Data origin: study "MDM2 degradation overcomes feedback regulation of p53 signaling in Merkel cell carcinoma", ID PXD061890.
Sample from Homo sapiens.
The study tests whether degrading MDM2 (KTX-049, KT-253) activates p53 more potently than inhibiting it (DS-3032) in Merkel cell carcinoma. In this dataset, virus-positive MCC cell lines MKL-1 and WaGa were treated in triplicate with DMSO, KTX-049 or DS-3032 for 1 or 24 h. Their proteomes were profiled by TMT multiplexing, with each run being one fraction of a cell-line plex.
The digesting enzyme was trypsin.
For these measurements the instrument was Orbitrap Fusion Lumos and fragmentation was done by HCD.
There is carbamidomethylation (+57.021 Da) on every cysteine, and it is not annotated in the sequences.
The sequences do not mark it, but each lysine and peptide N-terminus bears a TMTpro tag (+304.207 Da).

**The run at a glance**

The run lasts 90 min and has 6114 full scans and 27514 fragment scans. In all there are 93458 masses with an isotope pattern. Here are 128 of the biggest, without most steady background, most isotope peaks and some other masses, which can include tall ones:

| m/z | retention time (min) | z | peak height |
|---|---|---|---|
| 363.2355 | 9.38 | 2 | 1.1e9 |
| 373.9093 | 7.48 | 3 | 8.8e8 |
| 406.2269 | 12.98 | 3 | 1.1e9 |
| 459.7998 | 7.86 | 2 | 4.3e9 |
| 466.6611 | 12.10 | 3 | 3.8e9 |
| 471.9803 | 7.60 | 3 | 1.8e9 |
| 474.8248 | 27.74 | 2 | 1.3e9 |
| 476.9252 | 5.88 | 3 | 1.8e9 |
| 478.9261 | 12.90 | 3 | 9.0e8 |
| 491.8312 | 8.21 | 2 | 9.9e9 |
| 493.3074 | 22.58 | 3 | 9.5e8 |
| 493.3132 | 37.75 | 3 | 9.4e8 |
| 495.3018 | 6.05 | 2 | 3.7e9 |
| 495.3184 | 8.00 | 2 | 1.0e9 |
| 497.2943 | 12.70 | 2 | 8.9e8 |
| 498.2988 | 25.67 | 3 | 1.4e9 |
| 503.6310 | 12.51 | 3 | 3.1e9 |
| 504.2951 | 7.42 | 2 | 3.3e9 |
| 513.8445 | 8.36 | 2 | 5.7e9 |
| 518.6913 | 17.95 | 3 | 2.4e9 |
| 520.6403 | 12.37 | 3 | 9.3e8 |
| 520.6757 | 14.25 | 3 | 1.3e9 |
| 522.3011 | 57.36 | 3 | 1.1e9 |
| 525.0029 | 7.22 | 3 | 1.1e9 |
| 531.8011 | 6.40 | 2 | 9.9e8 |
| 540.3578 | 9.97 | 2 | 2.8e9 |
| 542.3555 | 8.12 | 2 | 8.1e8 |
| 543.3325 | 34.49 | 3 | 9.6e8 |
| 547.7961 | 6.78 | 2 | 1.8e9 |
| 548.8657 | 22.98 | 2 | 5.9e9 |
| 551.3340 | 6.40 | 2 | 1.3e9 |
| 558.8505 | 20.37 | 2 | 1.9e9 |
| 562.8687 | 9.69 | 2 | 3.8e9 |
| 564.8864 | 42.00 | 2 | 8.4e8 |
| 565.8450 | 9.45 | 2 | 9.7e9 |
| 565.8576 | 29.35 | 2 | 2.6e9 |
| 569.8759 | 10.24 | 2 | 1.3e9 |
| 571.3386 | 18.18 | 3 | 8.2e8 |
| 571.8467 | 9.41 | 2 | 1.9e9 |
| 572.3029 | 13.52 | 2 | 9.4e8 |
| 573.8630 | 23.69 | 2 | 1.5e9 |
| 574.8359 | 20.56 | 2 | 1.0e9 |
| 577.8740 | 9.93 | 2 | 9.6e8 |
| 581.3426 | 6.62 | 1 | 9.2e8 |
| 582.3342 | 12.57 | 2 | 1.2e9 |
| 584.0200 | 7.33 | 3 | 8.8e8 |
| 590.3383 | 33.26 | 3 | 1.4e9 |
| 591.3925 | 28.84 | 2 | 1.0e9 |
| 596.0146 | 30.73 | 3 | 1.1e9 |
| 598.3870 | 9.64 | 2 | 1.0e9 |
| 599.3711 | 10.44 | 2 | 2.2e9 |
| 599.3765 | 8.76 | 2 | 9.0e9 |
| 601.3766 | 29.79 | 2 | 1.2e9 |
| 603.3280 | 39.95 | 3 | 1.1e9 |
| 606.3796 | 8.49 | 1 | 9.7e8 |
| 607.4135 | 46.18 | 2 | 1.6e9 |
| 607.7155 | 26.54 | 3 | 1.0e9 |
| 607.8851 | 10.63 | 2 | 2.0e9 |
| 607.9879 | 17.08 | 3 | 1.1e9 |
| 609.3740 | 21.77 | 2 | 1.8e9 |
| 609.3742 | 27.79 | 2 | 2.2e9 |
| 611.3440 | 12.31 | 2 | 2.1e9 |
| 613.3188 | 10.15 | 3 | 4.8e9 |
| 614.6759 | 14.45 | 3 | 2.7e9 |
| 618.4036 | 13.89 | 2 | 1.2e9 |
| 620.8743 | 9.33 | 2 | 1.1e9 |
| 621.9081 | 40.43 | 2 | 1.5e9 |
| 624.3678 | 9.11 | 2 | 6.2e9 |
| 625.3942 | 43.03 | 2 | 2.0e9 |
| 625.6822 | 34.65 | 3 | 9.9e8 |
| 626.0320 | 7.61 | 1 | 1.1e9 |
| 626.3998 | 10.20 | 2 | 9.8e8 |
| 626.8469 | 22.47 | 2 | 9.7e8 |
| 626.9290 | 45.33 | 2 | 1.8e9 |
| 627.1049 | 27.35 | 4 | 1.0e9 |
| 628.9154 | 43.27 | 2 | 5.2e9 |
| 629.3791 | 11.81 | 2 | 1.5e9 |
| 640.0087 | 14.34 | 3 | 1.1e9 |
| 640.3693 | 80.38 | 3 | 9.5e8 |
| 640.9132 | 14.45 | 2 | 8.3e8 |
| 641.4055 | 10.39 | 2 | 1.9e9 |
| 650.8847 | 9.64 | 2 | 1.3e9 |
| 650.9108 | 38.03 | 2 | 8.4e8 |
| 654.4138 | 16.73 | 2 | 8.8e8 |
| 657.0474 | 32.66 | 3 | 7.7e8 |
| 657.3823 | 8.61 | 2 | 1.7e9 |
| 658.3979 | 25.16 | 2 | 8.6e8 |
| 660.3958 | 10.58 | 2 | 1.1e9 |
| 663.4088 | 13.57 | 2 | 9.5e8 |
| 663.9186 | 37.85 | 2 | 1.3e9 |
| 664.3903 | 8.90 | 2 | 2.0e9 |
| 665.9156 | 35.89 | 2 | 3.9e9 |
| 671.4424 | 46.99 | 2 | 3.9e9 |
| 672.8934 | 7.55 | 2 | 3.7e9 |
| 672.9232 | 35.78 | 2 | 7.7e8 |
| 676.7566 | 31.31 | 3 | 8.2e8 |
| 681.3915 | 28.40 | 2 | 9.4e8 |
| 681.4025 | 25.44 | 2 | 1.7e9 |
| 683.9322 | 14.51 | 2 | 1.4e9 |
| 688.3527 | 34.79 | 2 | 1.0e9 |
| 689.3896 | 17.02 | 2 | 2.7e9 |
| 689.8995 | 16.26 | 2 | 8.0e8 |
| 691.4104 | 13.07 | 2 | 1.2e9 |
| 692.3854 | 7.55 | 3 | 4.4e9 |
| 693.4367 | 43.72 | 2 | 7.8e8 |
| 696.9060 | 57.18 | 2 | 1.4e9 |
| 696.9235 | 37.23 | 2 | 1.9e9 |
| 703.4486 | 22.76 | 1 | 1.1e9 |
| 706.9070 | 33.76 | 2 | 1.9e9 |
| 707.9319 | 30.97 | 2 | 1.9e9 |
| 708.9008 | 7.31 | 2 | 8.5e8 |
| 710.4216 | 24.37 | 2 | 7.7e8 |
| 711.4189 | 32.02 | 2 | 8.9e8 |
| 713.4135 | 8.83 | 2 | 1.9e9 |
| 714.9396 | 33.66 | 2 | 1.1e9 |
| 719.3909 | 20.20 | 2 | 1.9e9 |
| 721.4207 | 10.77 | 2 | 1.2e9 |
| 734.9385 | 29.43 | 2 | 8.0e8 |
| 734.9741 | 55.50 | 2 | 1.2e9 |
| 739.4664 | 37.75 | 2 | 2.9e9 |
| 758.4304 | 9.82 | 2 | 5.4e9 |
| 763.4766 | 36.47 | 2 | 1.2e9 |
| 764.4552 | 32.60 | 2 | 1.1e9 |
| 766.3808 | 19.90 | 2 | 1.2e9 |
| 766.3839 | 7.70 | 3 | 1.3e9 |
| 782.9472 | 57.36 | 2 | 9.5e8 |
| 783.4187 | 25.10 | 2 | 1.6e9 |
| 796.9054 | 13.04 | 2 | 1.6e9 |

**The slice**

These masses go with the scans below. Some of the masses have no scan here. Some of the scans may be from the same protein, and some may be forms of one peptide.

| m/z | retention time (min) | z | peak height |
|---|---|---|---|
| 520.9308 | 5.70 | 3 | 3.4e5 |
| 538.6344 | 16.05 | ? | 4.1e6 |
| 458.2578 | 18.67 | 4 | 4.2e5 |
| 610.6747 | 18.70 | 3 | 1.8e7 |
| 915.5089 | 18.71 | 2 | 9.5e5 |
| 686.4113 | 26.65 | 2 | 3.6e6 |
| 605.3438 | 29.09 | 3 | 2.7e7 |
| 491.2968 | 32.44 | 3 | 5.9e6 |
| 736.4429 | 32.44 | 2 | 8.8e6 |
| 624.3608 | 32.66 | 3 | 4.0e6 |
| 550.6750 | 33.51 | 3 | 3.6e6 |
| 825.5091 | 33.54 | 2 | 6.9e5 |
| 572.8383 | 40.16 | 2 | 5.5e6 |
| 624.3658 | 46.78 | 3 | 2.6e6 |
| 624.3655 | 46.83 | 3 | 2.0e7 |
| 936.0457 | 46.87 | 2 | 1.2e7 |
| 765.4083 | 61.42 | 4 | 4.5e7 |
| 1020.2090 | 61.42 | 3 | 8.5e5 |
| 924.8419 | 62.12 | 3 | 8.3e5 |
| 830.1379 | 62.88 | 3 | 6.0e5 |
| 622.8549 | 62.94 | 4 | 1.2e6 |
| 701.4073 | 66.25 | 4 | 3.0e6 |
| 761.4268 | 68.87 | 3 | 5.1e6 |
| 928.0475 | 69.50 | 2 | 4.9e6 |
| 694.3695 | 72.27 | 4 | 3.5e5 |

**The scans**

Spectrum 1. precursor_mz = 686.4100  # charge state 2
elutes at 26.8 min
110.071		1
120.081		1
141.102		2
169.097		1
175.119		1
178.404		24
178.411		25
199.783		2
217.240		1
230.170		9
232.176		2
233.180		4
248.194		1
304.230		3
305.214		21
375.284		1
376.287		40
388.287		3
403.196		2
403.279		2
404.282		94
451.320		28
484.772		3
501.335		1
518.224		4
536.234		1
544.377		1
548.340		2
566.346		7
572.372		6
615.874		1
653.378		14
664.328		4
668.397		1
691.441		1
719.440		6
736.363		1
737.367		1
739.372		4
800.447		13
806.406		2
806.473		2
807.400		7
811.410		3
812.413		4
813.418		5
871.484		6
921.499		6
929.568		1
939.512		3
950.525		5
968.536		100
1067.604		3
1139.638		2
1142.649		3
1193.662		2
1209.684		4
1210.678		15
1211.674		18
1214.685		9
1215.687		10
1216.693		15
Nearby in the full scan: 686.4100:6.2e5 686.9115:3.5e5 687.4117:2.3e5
Assigned peaks:
ion	m/z
F immonium	120.08
internal-PA-CO	141.10
internal-PA	169.10
intact tag	305.21
a1	376.29
internal-PAFS	403.20
b1	404.28
y1	451.32
y6++	484.77
b2	501.34
internal-PAFSD	518.22
a3	544.38
y2-H2O	548.34
y2	566.35
b3	572.37
y3	653.38
a4	691.44
b4	719.44
y4	800.45
b5	806.47
y5	871.48
b6	921.50
y6-H2O	950.53
y6	968.54
Ranked matches: {"VPAFSDK": 0.99}
From: Zinc finger protein 3 (ZNF3, P17036)

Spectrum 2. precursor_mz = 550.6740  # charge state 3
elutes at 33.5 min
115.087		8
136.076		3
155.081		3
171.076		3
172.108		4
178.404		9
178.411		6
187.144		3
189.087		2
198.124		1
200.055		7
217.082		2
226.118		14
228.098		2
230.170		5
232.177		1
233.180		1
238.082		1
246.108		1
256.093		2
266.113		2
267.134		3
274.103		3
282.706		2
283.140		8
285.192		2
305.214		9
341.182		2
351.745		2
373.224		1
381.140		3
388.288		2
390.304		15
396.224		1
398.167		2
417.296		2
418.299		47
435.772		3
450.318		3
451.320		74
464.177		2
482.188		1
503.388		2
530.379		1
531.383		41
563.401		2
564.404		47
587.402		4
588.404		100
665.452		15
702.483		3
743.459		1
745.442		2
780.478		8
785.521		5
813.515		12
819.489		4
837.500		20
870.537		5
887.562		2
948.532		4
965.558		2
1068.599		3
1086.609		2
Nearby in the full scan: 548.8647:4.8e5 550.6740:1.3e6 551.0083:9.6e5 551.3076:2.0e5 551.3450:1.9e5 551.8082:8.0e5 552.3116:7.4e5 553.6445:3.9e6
Assigned peaks:
ion	m/z
internal-GP	155.08
internal-N[Deamidated]T-CO	189.09
internal-PQ-CO	198.12
internal-N[Deamidated]T	217.08
internal-PQ	226.12
internal-GN[Deamidated]T-H2O	256.09
internal-GN[Deamidated]T	274.10
y2++	282.71
internal-GPQ	283.14
intact tag	305.21
a1	390.30
internal-LGPQ	396.22
internal-PQGN[Deamidated]	398.17
b1	418.30
y1	451.32
a2	503.39
b2	531.38
y2	564.40
b3	588.40
y3	665.45
y4	780.48
a5	785.52
b5	813.52
y5-H2O	819.49
y5	837.50
b6	870.54
y6-NH3	948.53
y6	965.56
b8-H2O	1068.60
b8	1086.61
Ranked matches: {"ILGPQGN[Deamidated]TIK": 0.99}
From: KH domain-containing, RNA-binding, signal transduction-associated protein 1 (KHDRBS1, Q07666)

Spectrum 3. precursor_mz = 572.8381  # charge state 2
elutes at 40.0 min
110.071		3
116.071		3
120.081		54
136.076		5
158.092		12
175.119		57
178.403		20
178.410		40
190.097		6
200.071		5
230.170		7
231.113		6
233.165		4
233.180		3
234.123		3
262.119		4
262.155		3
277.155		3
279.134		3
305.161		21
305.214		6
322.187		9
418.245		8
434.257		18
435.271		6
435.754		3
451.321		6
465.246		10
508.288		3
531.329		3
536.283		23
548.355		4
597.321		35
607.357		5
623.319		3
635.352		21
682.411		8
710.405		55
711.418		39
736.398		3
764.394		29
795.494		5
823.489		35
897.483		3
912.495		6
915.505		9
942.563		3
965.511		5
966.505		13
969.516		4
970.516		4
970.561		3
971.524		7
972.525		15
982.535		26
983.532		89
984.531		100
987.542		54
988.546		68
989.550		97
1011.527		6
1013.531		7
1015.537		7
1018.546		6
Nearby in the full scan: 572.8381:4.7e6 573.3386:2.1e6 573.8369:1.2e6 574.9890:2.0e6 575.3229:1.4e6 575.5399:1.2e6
Assigned peaks: none made
Ranked matches: unknown

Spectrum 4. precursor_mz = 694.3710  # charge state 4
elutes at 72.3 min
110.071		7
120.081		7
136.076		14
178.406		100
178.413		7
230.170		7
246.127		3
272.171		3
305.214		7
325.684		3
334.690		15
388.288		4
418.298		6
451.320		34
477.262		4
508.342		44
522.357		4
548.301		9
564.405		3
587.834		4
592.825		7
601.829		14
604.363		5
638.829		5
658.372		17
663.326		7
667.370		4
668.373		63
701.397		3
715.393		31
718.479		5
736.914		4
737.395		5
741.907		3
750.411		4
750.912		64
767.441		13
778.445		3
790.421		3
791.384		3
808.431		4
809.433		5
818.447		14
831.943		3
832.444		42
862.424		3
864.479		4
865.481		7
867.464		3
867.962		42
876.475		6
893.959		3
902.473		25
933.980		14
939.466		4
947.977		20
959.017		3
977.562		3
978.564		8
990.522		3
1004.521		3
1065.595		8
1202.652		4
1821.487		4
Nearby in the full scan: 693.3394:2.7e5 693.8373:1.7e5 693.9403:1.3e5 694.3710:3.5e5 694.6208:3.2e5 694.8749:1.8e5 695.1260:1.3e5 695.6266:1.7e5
Assigned peaks:
ion	m/z
H immonium	110.07
Y immonium	136.08
intact tag	305.21
y3++	334.69
b1	418.30
y1	451.32
y2	508.34
b8-H2O++	592.83
b8++	601.83
b9++	658.37
y3	668.37
b10++	715.39
b11-H2O++	741.91
y4-NH3	750.41
b11++	750.91
y4	767.44
b4	778.45
b12++	832.44
b5	865.48
b13++	867.96
b14-NH3++	939.47
b14++	947.98
b6	978.56
b15++	1004.52
b7	1065.60
b8	1202.65
Ranked matches: {"LCSISLSHINAYACLVCGK": 0.99}
From: Ubiquitin carboxyl-terminal hydrolase 39 (USP39, Q53GS9)

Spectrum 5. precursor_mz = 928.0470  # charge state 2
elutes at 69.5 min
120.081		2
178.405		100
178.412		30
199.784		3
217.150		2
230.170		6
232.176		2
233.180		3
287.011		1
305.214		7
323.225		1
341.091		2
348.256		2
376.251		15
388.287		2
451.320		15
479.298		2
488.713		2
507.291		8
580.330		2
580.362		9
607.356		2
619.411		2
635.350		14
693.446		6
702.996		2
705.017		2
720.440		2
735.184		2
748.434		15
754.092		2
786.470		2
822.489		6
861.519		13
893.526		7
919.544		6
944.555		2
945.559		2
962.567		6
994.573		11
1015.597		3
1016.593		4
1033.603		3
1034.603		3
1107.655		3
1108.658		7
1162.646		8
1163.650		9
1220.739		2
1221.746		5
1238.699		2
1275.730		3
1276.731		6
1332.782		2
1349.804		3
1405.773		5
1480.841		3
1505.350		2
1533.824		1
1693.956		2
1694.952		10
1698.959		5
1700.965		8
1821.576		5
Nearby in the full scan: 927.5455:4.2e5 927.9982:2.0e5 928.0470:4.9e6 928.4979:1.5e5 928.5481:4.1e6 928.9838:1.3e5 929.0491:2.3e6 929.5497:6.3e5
Assigned peaks:
ion	m/z
intact tag	305.21
a1	348.26
b1	376.25
y1	451.32
a2	479.30
b2	507.29
y2	580.36
a3	607.36
b3	635.35
y3	693.45
a4	720.44
b4	748.43
y4	822.49
b5	861.52
y5	893.53
b6-H2O	944.56
b6-H2O M+1	945.56
b6	962.57
y6	994.57
b7-H2O	1015.60
b7	1033.60
b7 M+1	1034.60
y7	1107.66
b8	1162.65
b8 M+1	1163.65
y8	1220.74
b9	1275.73
Ranked matches: {"AMQLLTAEIEK": 0.99}
From: KH domain-containing, RNA-binding, signal transduction-associated protein 1 (KHDRBS1, Q07666)

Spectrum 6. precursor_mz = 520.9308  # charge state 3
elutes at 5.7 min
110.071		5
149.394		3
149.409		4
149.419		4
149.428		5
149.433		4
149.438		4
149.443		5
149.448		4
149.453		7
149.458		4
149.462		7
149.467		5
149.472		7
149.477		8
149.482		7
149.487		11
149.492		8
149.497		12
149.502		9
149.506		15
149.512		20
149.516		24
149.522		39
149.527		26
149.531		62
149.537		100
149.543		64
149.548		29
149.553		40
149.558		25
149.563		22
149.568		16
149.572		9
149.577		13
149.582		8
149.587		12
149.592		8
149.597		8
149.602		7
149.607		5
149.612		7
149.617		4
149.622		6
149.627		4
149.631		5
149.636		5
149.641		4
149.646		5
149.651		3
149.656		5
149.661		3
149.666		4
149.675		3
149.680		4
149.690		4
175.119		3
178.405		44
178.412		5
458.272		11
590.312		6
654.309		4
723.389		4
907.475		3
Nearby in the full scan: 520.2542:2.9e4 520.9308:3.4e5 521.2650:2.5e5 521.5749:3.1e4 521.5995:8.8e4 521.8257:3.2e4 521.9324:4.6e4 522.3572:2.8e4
Assigned peaks: none made
Ranked matches: no reliable match

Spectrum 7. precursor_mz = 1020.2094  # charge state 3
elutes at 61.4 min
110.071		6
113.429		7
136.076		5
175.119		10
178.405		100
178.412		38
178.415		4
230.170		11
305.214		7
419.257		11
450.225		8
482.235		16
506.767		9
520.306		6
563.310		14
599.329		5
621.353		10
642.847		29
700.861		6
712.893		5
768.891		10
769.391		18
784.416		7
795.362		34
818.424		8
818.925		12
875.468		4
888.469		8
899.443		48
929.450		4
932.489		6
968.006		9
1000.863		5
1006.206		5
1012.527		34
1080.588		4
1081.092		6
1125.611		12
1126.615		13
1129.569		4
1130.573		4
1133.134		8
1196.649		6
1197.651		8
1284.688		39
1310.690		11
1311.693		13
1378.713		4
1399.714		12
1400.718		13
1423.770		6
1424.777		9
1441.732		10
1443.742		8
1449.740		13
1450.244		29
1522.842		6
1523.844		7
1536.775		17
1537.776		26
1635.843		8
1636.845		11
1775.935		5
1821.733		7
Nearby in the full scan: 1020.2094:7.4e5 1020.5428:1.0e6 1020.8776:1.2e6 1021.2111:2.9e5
Assigned peaks:
ion	m/z
H immonium	110.07
Y immonium	136.08
y1	175.12
intact tag	305.21
b1	419.26
y4	482.24
b2	520.31
b3	621.35
y9++	642.85
y11++	768.89
y11++ M+1	769.39
b4	784.42
y7	795.36
y12++	818.42
y12++ M+1	818.93
b5	899.44
b6	1012.53
y17++	1080.59
y17++ M+1	1081.09
b7	1125.61
b7 M+1	1126.62
b8	1196.65
b8 M+1	1197.65
y9	1284.69
b9	1310.69
b9 M+1	1311.69
y10	1399.71
y10 M+1	1400.72
b10	1423.77
b10 M+1	1424.78
b11	1522.84
b11 M+1	1523.84
y11	1536.78
y11 M+1	1537.78
y12	1635.84
y12 M+1	1636.85
Ranked matches: {"NTTYDLIANIVHDGKPSEGSYR": 0.99}
From: Ubiquitin carboxyl-terminal hydrolase 39 (USP39, Q53GS9)

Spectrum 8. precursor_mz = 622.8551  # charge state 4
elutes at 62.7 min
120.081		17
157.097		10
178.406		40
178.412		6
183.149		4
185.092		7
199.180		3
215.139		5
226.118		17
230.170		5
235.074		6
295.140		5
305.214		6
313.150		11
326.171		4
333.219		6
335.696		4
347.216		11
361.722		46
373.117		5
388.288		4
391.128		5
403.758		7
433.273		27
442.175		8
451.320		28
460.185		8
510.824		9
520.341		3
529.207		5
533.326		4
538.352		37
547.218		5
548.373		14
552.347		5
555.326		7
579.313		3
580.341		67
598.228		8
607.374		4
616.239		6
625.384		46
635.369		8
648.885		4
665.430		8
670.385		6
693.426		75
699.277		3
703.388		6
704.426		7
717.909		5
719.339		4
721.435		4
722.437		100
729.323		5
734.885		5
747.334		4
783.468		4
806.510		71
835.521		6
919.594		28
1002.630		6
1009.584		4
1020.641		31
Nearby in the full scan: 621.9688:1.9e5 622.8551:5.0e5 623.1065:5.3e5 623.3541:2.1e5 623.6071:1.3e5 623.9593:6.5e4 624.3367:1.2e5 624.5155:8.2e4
Assigned peaks:
ion	m/z
F immonium	120.08
internal-PS-CO	157.10
internal-PS	185.09
internal-LT	215.14
internal-PQ	226.12
internal-SM[Oxidation]	235.07
internal-PQS-H2O	295.14
intact tag	305.21
internal-PQS	313.15
y4++	361.72
b1	433.27
y1	451.32
internal-PQSM[Oxidation]	460.19
y2-H2O	520.34
y2	538.35
internal-PQSM[Oxidation]S	547.22
a2	552.35
b2	580.34
y3-H2O	607.37
y3	625.38
a3	665.43
b3	693.43
y4-H2O	704.43
y4	722.44
y11++	734.89
b4	806.51
y5	835.52
b5	919.59
b6-H2O	1002.63
y7	1009.58
b6	1020.64
Ranked matches: {"QFILLTPQSM[Oxidation]SSLPSSK": 0.99}
From: Structural maintenance of chromosomes protein 6 (SMC6, Q96SB8)

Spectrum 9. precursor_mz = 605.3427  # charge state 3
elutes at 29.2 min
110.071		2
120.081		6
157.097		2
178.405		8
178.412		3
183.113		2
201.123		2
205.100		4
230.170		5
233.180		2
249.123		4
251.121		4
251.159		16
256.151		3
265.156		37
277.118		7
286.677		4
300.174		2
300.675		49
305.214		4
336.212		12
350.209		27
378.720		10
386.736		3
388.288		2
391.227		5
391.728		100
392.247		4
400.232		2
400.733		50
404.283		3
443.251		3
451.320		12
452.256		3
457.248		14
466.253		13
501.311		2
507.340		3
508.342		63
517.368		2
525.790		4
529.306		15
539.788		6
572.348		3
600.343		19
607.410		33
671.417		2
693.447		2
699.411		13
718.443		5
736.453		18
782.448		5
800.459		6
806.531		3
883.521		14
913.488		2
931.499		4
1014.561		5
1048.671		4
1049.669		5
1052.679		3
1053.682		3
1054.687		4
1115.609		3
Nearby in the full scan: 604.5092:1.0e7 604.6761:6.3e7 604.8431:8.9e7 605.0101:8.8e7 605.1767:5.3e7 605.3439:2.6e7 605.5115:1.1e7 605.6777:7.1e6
Assigned peaks:
ion	m/z
H immonium	110.07
F immonium	120.08
internal-VG	157.10
internal-VT-H2O	183.11
internal-VT	201.12
internal-FE-CO	249.12
b2-H2O++	256.15
b2++	265.16
internal-FE	277.12
b3++	300.68
intact tag	305.21
b4++	350.21
b5-H2O++	391.73
b1	392.25
b5++	400.73
y1	451.32
b6-H2O++	457.25
b6++	466.25
a2	501.31
y2	508.34
b2	529.31
b7++	539.79
a3	572.35
b3	600.34
y3	607.41
a4	671.42
b4	699.41
y4-H2O	718.44
y4	736.45
b5-H2O	782.45
b5	800.46
y5	883.52
b6-H2O	913.49
b6	931.50
y6	1014.56
y7	1115.61
Ranked matches: {"SHAVTMFEVGK": 0.99}
From: Protein FAM91A1 (FAM91A1, Q658Y4)

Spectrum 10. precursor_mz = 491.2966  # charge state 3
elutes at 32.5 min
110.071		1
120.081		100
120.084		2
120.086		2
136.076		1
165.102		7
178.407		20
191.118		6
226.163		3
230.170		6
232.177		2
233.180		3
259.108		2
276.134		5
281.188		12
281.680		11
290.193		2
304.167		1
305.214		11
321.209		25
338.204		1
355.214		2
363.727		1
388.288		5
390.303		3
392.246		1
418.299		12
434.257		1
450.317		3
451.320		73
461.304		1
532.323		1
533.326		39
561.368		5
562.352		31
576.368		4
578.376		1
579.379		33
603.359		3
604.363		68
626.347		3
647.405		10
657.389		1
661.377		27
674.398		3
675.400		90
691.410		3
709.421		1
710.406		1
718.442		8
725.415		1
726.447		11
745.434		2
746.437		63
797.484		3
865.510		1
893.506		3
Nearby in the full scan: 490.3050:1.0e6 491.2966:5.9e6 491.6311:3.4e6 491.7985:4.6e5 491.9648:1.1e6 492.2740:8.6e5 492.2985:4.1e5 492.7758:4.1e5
Assigned peaks:
ion	m/z
F immonium	120.08
y1++	226.16
internal-FQ	276.13
y2-NH3++	281.68
y2++	290.19
intact tag	305.21
y3-NH3++	355.21
y3++	363.73
a1	390.30
b1	418.30
y1	451.32
b2	533.33
y2-H2O	561.37
y2-NH3	562.35
a3	576.37
y2	579.38
b3	604.36
a4	647.41
b4-H2O	657.39
b4	675.40
y3-NH3	709.42
a5	718.44
y3	726.45
b5	746.44
y4	797.48
a6	865.51
b6	893.51
Ranked matches: {"LDAAAFQK": 0.99}
From: Nucleoside diphosphate-linked moiety X motif 6 (NUDT6, P53370)

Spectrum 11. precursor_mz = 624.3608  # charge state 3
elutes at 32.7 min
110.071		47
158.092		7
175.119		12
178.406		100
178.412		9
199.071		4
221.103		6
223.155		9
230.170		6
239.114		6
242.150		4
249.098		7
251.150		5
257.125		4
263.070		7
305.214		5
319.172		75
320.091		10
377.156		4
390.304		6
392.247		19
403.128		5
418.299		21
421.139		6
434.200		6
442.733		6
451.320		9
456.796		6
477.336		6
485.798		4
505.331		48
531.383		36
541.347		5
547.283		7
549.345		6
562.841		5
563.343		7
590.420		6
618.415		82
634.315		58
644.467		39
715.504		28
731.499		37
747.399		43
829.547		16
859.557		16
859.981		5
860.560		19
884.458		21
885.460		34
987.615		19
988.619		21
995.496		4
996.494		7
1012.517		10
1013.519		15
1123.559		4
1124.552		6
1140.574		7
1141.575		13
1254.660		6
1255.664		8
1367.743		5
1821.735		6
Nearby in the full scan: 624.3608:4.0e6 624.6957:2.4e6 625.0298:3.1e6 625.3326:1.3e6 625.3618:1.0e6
Assigned peaks:
ion	m/z
H immonium	110.07
y1-NH3	158.09
y1	175.12
internal-HI-CO	223.16
internal-IQ	242.15
internal-HI	251.15
internal-QQ	257.13
intact tag	305.21
y3	319.17
b1	392.25
y4	434.20
y8++	442.73
a2	477.34
b2	505.33
y5	547.28
b7++	562.84
b7++ M+1	563.34
a3	590.42
b3	618.42
y6	634.32
b4	731.50
y7	747.40
b5	859.56
y8	884.46
b6	987.62
b6 M+1	988.62
y9-NH3	995.50
y9	1012.52
y10-NH3	1123.56
y10	1140.57
Ranked matches: {"SILIQQHISIDGSR": 0.99}
From: Structural maintenance of chromosomes protein 6 (SMC6, Q96SB8)

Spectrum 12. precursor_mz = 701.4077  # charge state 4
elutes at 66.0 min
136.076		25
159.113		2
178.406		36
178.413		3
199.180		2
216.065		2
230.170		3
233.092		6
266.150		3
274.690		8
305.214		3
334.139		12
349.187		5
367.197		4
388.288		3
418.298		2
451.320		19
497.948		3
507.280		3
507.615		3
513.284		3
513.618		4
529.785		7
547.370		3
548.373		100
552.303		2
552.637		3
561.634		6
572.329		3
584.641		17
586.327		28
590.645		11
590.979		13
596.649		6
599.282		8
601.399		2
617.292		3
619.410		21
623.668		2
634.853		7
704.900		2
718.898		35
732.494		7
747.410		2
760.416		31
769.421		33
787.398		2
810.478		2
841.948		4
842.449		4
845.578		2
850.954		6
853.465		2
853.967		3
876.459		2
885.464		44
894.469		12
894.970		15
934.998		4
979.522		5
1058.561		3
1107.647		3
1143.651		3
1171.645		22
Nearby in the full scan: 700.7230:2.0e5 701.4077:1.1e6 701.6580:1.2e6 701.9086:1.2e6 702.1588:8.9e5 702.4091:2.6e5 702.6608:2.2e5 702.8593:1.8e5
Assigned peaks:
ion	m/z
Y immonium	136.08
internal-PPA	266.15
y2++	274.69
intact tag	305.21
internal-PPAT	367.20
b1	418.30
y1	451.32
b7++	529.79
y2	548.37
b8++	586.33
y3-H2O	601.40
internal-PPATYS	617.29
y3	619.41
b9++	634.85
b11++	718.90
y4	732.49
b12-H2O++	760.42
b12++	769.42
b5	810.48
b13-H2O++	841.95
b13-H2O++ M+1	842.45
y5	845.58
b13++	850.95
b14-H2O++	885.46
b14++	894.47
b14++ M+1	894.97
b15-H2O++	935.00
b16++	979.52
b7	1058.56
b8-CH4SO	1107.65
a8	1143.65
b8	1171.65
Ranked matches: {"IAPSHTM[Oxidation]IPPATYSVALLAPK": 0.99}
From: Biorientation of chromosomes in cell division protein 1-like 1 (BOD1L1, Q8NFC6)

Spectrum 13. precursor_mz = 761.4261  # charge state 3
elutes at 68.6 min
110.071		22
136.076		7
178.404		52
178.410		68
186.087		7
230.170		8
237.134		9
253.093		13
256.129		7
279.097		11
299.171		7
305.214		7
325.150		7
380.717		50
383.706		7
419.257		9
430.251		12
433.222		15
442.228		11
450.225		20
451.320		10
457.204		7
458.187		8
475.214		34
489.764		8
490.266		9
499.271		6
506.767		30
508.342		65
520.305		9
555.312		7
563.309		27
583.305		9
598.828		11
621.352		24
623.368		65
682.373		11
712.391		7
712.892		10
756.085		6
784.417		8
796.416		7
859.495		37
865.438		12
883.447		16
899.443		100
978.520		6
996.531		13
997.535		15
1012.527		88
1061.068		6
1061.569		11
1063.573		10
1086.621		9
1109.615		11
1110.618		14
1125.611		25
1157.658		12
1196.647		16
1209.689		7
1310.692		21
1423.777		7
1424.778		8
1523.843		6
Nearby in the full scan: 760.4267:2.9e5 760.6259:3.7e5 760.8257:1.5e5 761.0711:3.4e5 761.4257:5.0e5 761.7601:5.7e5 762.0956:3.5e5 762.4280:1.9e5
Relative to scan 7, this peptide measures about 776.35 Da lighter. Shared peaks include that scan's b3, b4, b5, b6, b7, b8, b9 and b10. Moved by the same mass, divided by the ion's charge: scan 7's y9 to 508.34 (y2 here), y10 to 623.37 (y3 here), y11++ to 380.72 (y4++ here), y12 to 859.50 (y5 here), y12++ to 430.25 (y5++ here).
Assigned peaks:
ion	m/z
H immonium	110.07
Y immonium	136.08
internal-AN	186.09
internal-VH	237.13
internal-HD	253.09
internal-YD	279.10
internal-IAN	299.17
intact tag	305.21
y4++	380.72
b1	419.26
y5++	430.25
y1	451.32
y2	508.34
b2	520.31
b3	621.35
y3	623.37
b4	784.42
y5	859.50
b5	899.44
b6	1012.53
y7	1086.62
b7	1125.61
y8	1157.66
b8	1196.65
b9	1310.69
b10	1423.78
b10 M+1	1424.78
Ranked matches: {"NTTYDLIANIVHDGK": 0.99}
From: Ubiquitin carboxyl-terminal hydrolase 39 (USP39, Q53GS9)

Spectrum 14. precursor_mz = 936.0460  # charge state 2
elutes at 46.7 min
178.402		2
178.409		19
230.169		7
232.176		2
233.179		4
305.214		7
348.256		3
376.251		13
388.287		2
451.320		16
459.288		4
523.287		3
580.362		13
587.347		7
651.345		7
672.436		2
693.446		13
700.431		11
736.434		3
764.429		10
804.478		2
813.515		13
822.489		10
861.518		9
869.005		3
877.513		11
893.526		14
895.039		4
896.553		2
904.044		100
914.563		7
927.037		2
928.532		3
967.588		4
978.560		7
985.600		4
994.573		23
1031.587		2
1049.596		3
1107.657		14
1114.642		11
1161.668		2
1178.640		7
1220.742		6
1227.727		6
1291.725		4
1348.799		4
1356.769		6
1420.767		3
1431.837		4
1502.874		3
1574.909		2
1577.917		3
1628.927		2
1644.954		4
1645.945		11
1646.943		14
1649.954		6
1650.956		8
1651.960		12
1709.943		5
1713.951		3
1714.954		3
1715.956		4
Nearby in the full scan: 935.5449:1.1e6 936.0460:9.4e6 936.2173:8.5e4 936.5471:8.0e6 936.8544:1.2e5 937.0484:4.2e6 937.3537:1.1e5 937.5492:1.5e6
Against scan 5, this peptide measures about 16.00 Da heavier. Recurring here: that scan's y1, y2, y3, y4, y5, y6, y7 and y8. Moved by the same mass: scan 5's b2 to 523.29, b3 to 651.35, b4 to 764.43, b5 to 877.51, b6 to 978.56.
Assigned peaks:
ion	m/z
intact tag	305.21
a1	348.26
b1	376.25
y1	451.32
b2-CH4SO	459.29
b2	523.29
y2	580.36
b3-CH4SO	587.35
b3	651.35
y3	693.45
b4-CH4SO	700.43
a4	736.43
b4	764.43
y4-H2O	804.48
b5-CH4SO	813.52
y4	822.49
b5	877.51
y5	893.53
precursor-CH4SO++	904.04
b6-CH4SO	914.56
precursor-H2O++	927.04
b6	978.56
b7-CH4SO	985.60
y6	994.57
b7-H2O	1031.59
b7	1049.60
y7	1107.66
b8-CH4SO	1114.64
b8	1178.64
y8	1220.74
b9-CH4SO	1227.73
b9	1291.73
y9	1348.80
b10-CH4SO	1356.77
b10	1420.77
y10-CH4SO	1431.84
Ranked matches: {"AM[Oxidation]QLLTAEIEK": 0.99}
From: KH domain-containing, RNA-binding, signal transduction-associated protein 1 (KHDRBS1, Q07666)

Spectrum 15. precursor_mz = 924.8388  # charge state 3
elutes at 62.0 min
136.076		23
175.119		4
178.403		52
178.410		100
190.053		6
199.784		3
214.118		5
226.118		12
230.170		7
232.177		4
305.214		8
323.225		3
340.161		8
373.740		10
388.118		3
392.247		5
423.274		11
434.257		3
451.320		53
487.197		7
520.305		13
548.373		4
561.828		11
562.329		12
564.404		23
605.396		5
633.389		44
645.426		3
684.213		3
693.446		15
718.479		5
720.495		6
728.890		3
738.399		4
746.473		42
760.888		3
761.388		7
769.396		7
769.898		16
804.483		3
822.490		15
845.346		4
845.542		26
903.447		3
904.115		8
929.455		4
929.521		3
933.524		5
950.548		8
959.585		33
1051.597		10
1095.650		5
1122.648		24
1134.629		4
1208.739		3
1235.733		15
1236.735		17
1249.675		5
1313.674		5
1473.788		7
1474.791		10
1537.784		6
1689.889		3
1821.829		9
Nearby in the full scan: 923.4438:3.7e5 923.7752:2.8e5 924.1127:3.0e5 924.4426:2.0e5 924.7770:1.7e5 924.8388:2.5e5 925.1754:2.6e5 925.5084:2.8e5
Assigned peaks:
ion	m/z
Y immonium	136.08
internal-VN	214.12
internal-PQ	226.12
intact tag	305.21
internal-PQN	340.16
y1	451.32
internal-PQNM[Oxidation]	487.20
b2	520.31
y2	564.40
a3	605.40
b3	633.39
y3	693.45
a4	718.48
b4	746.47
y10-NH3++	760.89
y10++	769.40
y4-H2O	804.48
y4	822.49
b5	845.54
y5-NH3	933.52
y5	950.55
b6	959.59
y6	1051.60
b7	1122.65
y7-CH4SO	1134.63
b8	1235.73
b8 M+1	1236.74
y10-CH4SO	1473.79
y10-CH4SO M+1	1474.79
y10	1537.78
Ranked matches: {"TNLIVNYLPQNM[Oxidation]TQEELK": 0.99}
From: ELAV-like protein 2 (ELAVL2, Q12926)

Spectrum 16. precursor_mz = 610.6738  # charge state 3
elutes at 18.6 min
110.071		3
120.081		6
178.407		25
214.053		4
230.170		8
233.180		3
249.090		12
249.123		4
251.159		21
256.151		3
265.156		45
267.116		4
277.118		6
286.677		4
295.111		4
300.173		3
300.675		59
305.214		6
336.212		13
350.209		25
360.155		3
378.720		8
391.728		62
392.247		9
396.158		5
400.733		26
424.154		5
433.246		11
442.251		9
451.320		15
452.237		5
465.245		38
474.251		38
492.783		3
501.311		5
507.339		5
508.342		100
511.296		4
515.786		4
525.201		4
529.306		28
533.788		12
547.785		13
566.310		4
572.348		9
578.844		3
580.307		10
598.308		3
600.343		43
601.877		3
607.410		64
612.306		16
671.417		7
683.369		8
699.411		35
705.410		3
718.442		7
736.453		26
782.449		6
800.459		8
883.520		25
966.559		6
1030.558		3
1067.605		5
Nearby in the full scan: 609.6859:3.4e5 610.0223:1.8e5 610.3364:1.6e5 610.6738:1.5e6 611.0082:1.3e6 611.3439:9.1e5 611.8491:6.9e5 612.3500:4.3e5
Against scan 9, the neutral mass is about 15.99 Da heavier. Shared peaks include scan 9's b4++, b5, b5++, y1, y2, y3, y4 and y5. Moved by the same mass, divided by the ion's charge: scan 9's b6++ to 474.25, b7++ to 547.79, y6 to 1030.56.
Assigned peaks:
ion	m/z
H immonium	110.07
F immonium	120.08
internal-TM[Oxidation]	249.09
internal-FE-CO	249.12
b2-H2O++	256.15
b2++	265.16
internal-M[Oxidation]F-CO	267.12
internal-FE	277.12
internal-M[Oxidation]F	295.11
b3++	300.68
intact tag	305.21
b4++	350.21
b5-H2O++	391.73
b1	392.25
internal-TM[Oxidation]F	396.16
b5++	400.73
internal-M[Oxidation]FE	424.15
y1	451.32
b6-H2O++	465.25
b6++	474.25
a2	501.31
y2	508.34
b2-H2O	511.30
y6++	515.79
internal-TM[Oxidation]FE	525.20
b2	529.31
b7++	547.79
y7++	566.31
a3	572.35
b3	600.34
y3	607.41
b8++	612.31
a4	671.42
b4	699.41
y4-H2O	718.44
y4	736.45
b5-H2O	782.45
b5	800.46
y5	883.52
y6-CH4SO	966.56
y6	1030.56
y7-CH4SO	1067.61
Ranked matches: {"SHAVTM[Oxidation]FEVGK": 0.99}
From: Protein FAM91A1 (FAM91A1, Q658Y4)

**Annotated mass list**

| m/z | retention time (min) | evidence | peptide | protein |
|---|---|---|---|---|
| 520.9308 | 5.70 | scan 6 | no label | - |
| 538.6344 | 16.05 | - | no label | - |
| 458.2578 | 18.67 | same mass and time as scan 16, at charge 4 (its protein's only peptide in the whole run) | SHAVTM[Oxidation]FEVGK | FAM91A1 (rests on one peptide) |
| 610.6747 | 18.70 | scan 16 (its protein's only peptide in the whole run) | SHAVTM[Oxidation]FEVGK | FAM91A1 (rests on one peptide) |
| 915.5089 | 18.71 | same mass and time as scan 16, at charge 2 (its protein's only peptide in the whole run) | SHAVTM[Oxidation]FEVGK | FAM91A1 (rests on one peptide) |
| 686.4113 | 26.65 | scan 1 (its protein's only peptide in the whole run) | VPAFSDK | ZNF3 (rests on one peptide) |
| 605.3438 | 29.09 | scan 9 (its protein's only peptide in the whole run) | SHAVTMFEVGK | FAM91A1 (rests on one peptide) |
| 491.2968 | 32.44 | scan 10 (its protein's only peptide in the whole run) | LDAAAFQK | NUDT6 (rests on one peptide) |
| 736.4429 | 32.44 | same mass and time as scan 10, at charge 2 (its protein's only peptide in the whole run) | LDAAAFQK | NUDT6 (rests on one peptide) |
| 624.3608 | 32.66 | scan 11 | SILIQQHISIDGSR | SMC6 |
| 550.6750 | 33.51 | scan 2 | ILGPQGN[Deamidated]TIK | KHDRBS1 |
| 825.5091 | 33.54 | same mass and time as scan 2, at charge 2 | ILGPQGN[Deamidated]TIK | KHDRBS1 |
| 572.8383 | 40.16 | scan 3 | no label | - |
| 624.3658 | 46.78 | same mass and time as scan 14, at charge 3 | AM[Oxidation]QLLTAEIEK | KHDRBS1 |
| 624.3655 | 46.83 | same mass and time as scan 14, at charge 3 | AM[Oxidation]QLLTAEIEK | KHDRBS1 |
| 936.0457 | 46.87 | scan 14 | AM[Oxidation]QLLTAEIEK | KHDRBS1 |
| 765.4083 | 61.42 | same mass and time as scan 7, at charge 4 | NTTYDLIANIVHDGKPSEGSYR | USP39 |
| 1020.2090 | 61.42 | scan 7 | NTTYDLIANIVHDGKPSEGSYR | USP39 |
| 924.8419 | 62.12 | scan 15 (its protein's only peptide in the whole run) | TNLIVNYLPQNM[Oxidation]TQEELK | ELAVL2 (rests on one peptide) |
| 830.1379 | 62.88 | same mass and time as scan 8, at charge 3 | QFILLTPQSM[Oxidation]SSLPSSK | SMC6 |
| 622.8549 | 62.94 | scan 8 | QFILLTPQSM[Oxidation]SSLPSSK | SMC6 |
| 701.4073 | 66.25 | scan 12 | IAPSHTM[Oxidation]IPPATYSVALLAPK | BOD1L1 |
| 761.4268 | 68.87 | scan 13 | NTTYDLIANIVHDGK | USP39 |
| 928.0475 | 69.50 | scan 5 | AMQLLTAEIEK | KHDRBS1 |
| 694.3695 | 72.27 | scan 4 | LCSISLSHINAYACLVCGK | USP39 |

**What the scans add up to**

- Scans 2, 5 and 14: 2 peptides of KH domain-containing, RNA-binding, signal transduction-associated protein 1 (KHDRBS1, Q07666). These scans cover residues 121-131 and 176-185 of its 443 residues.
- Scans 4, 7 and 13: 3 peptides of Ubiquitin carboxyl-terminal hydrolase 39 (USP39, Q53GS9). These scans cover residues 123-141 and 494-515 of its 565 residues.
- Scans 8 and 11: 2 peptides of Structural maintenance of chromosomes protein 6 (SMC6, Q96SB8). These scans cover residues 139-152 and 1044-1060 of its 1091 residues.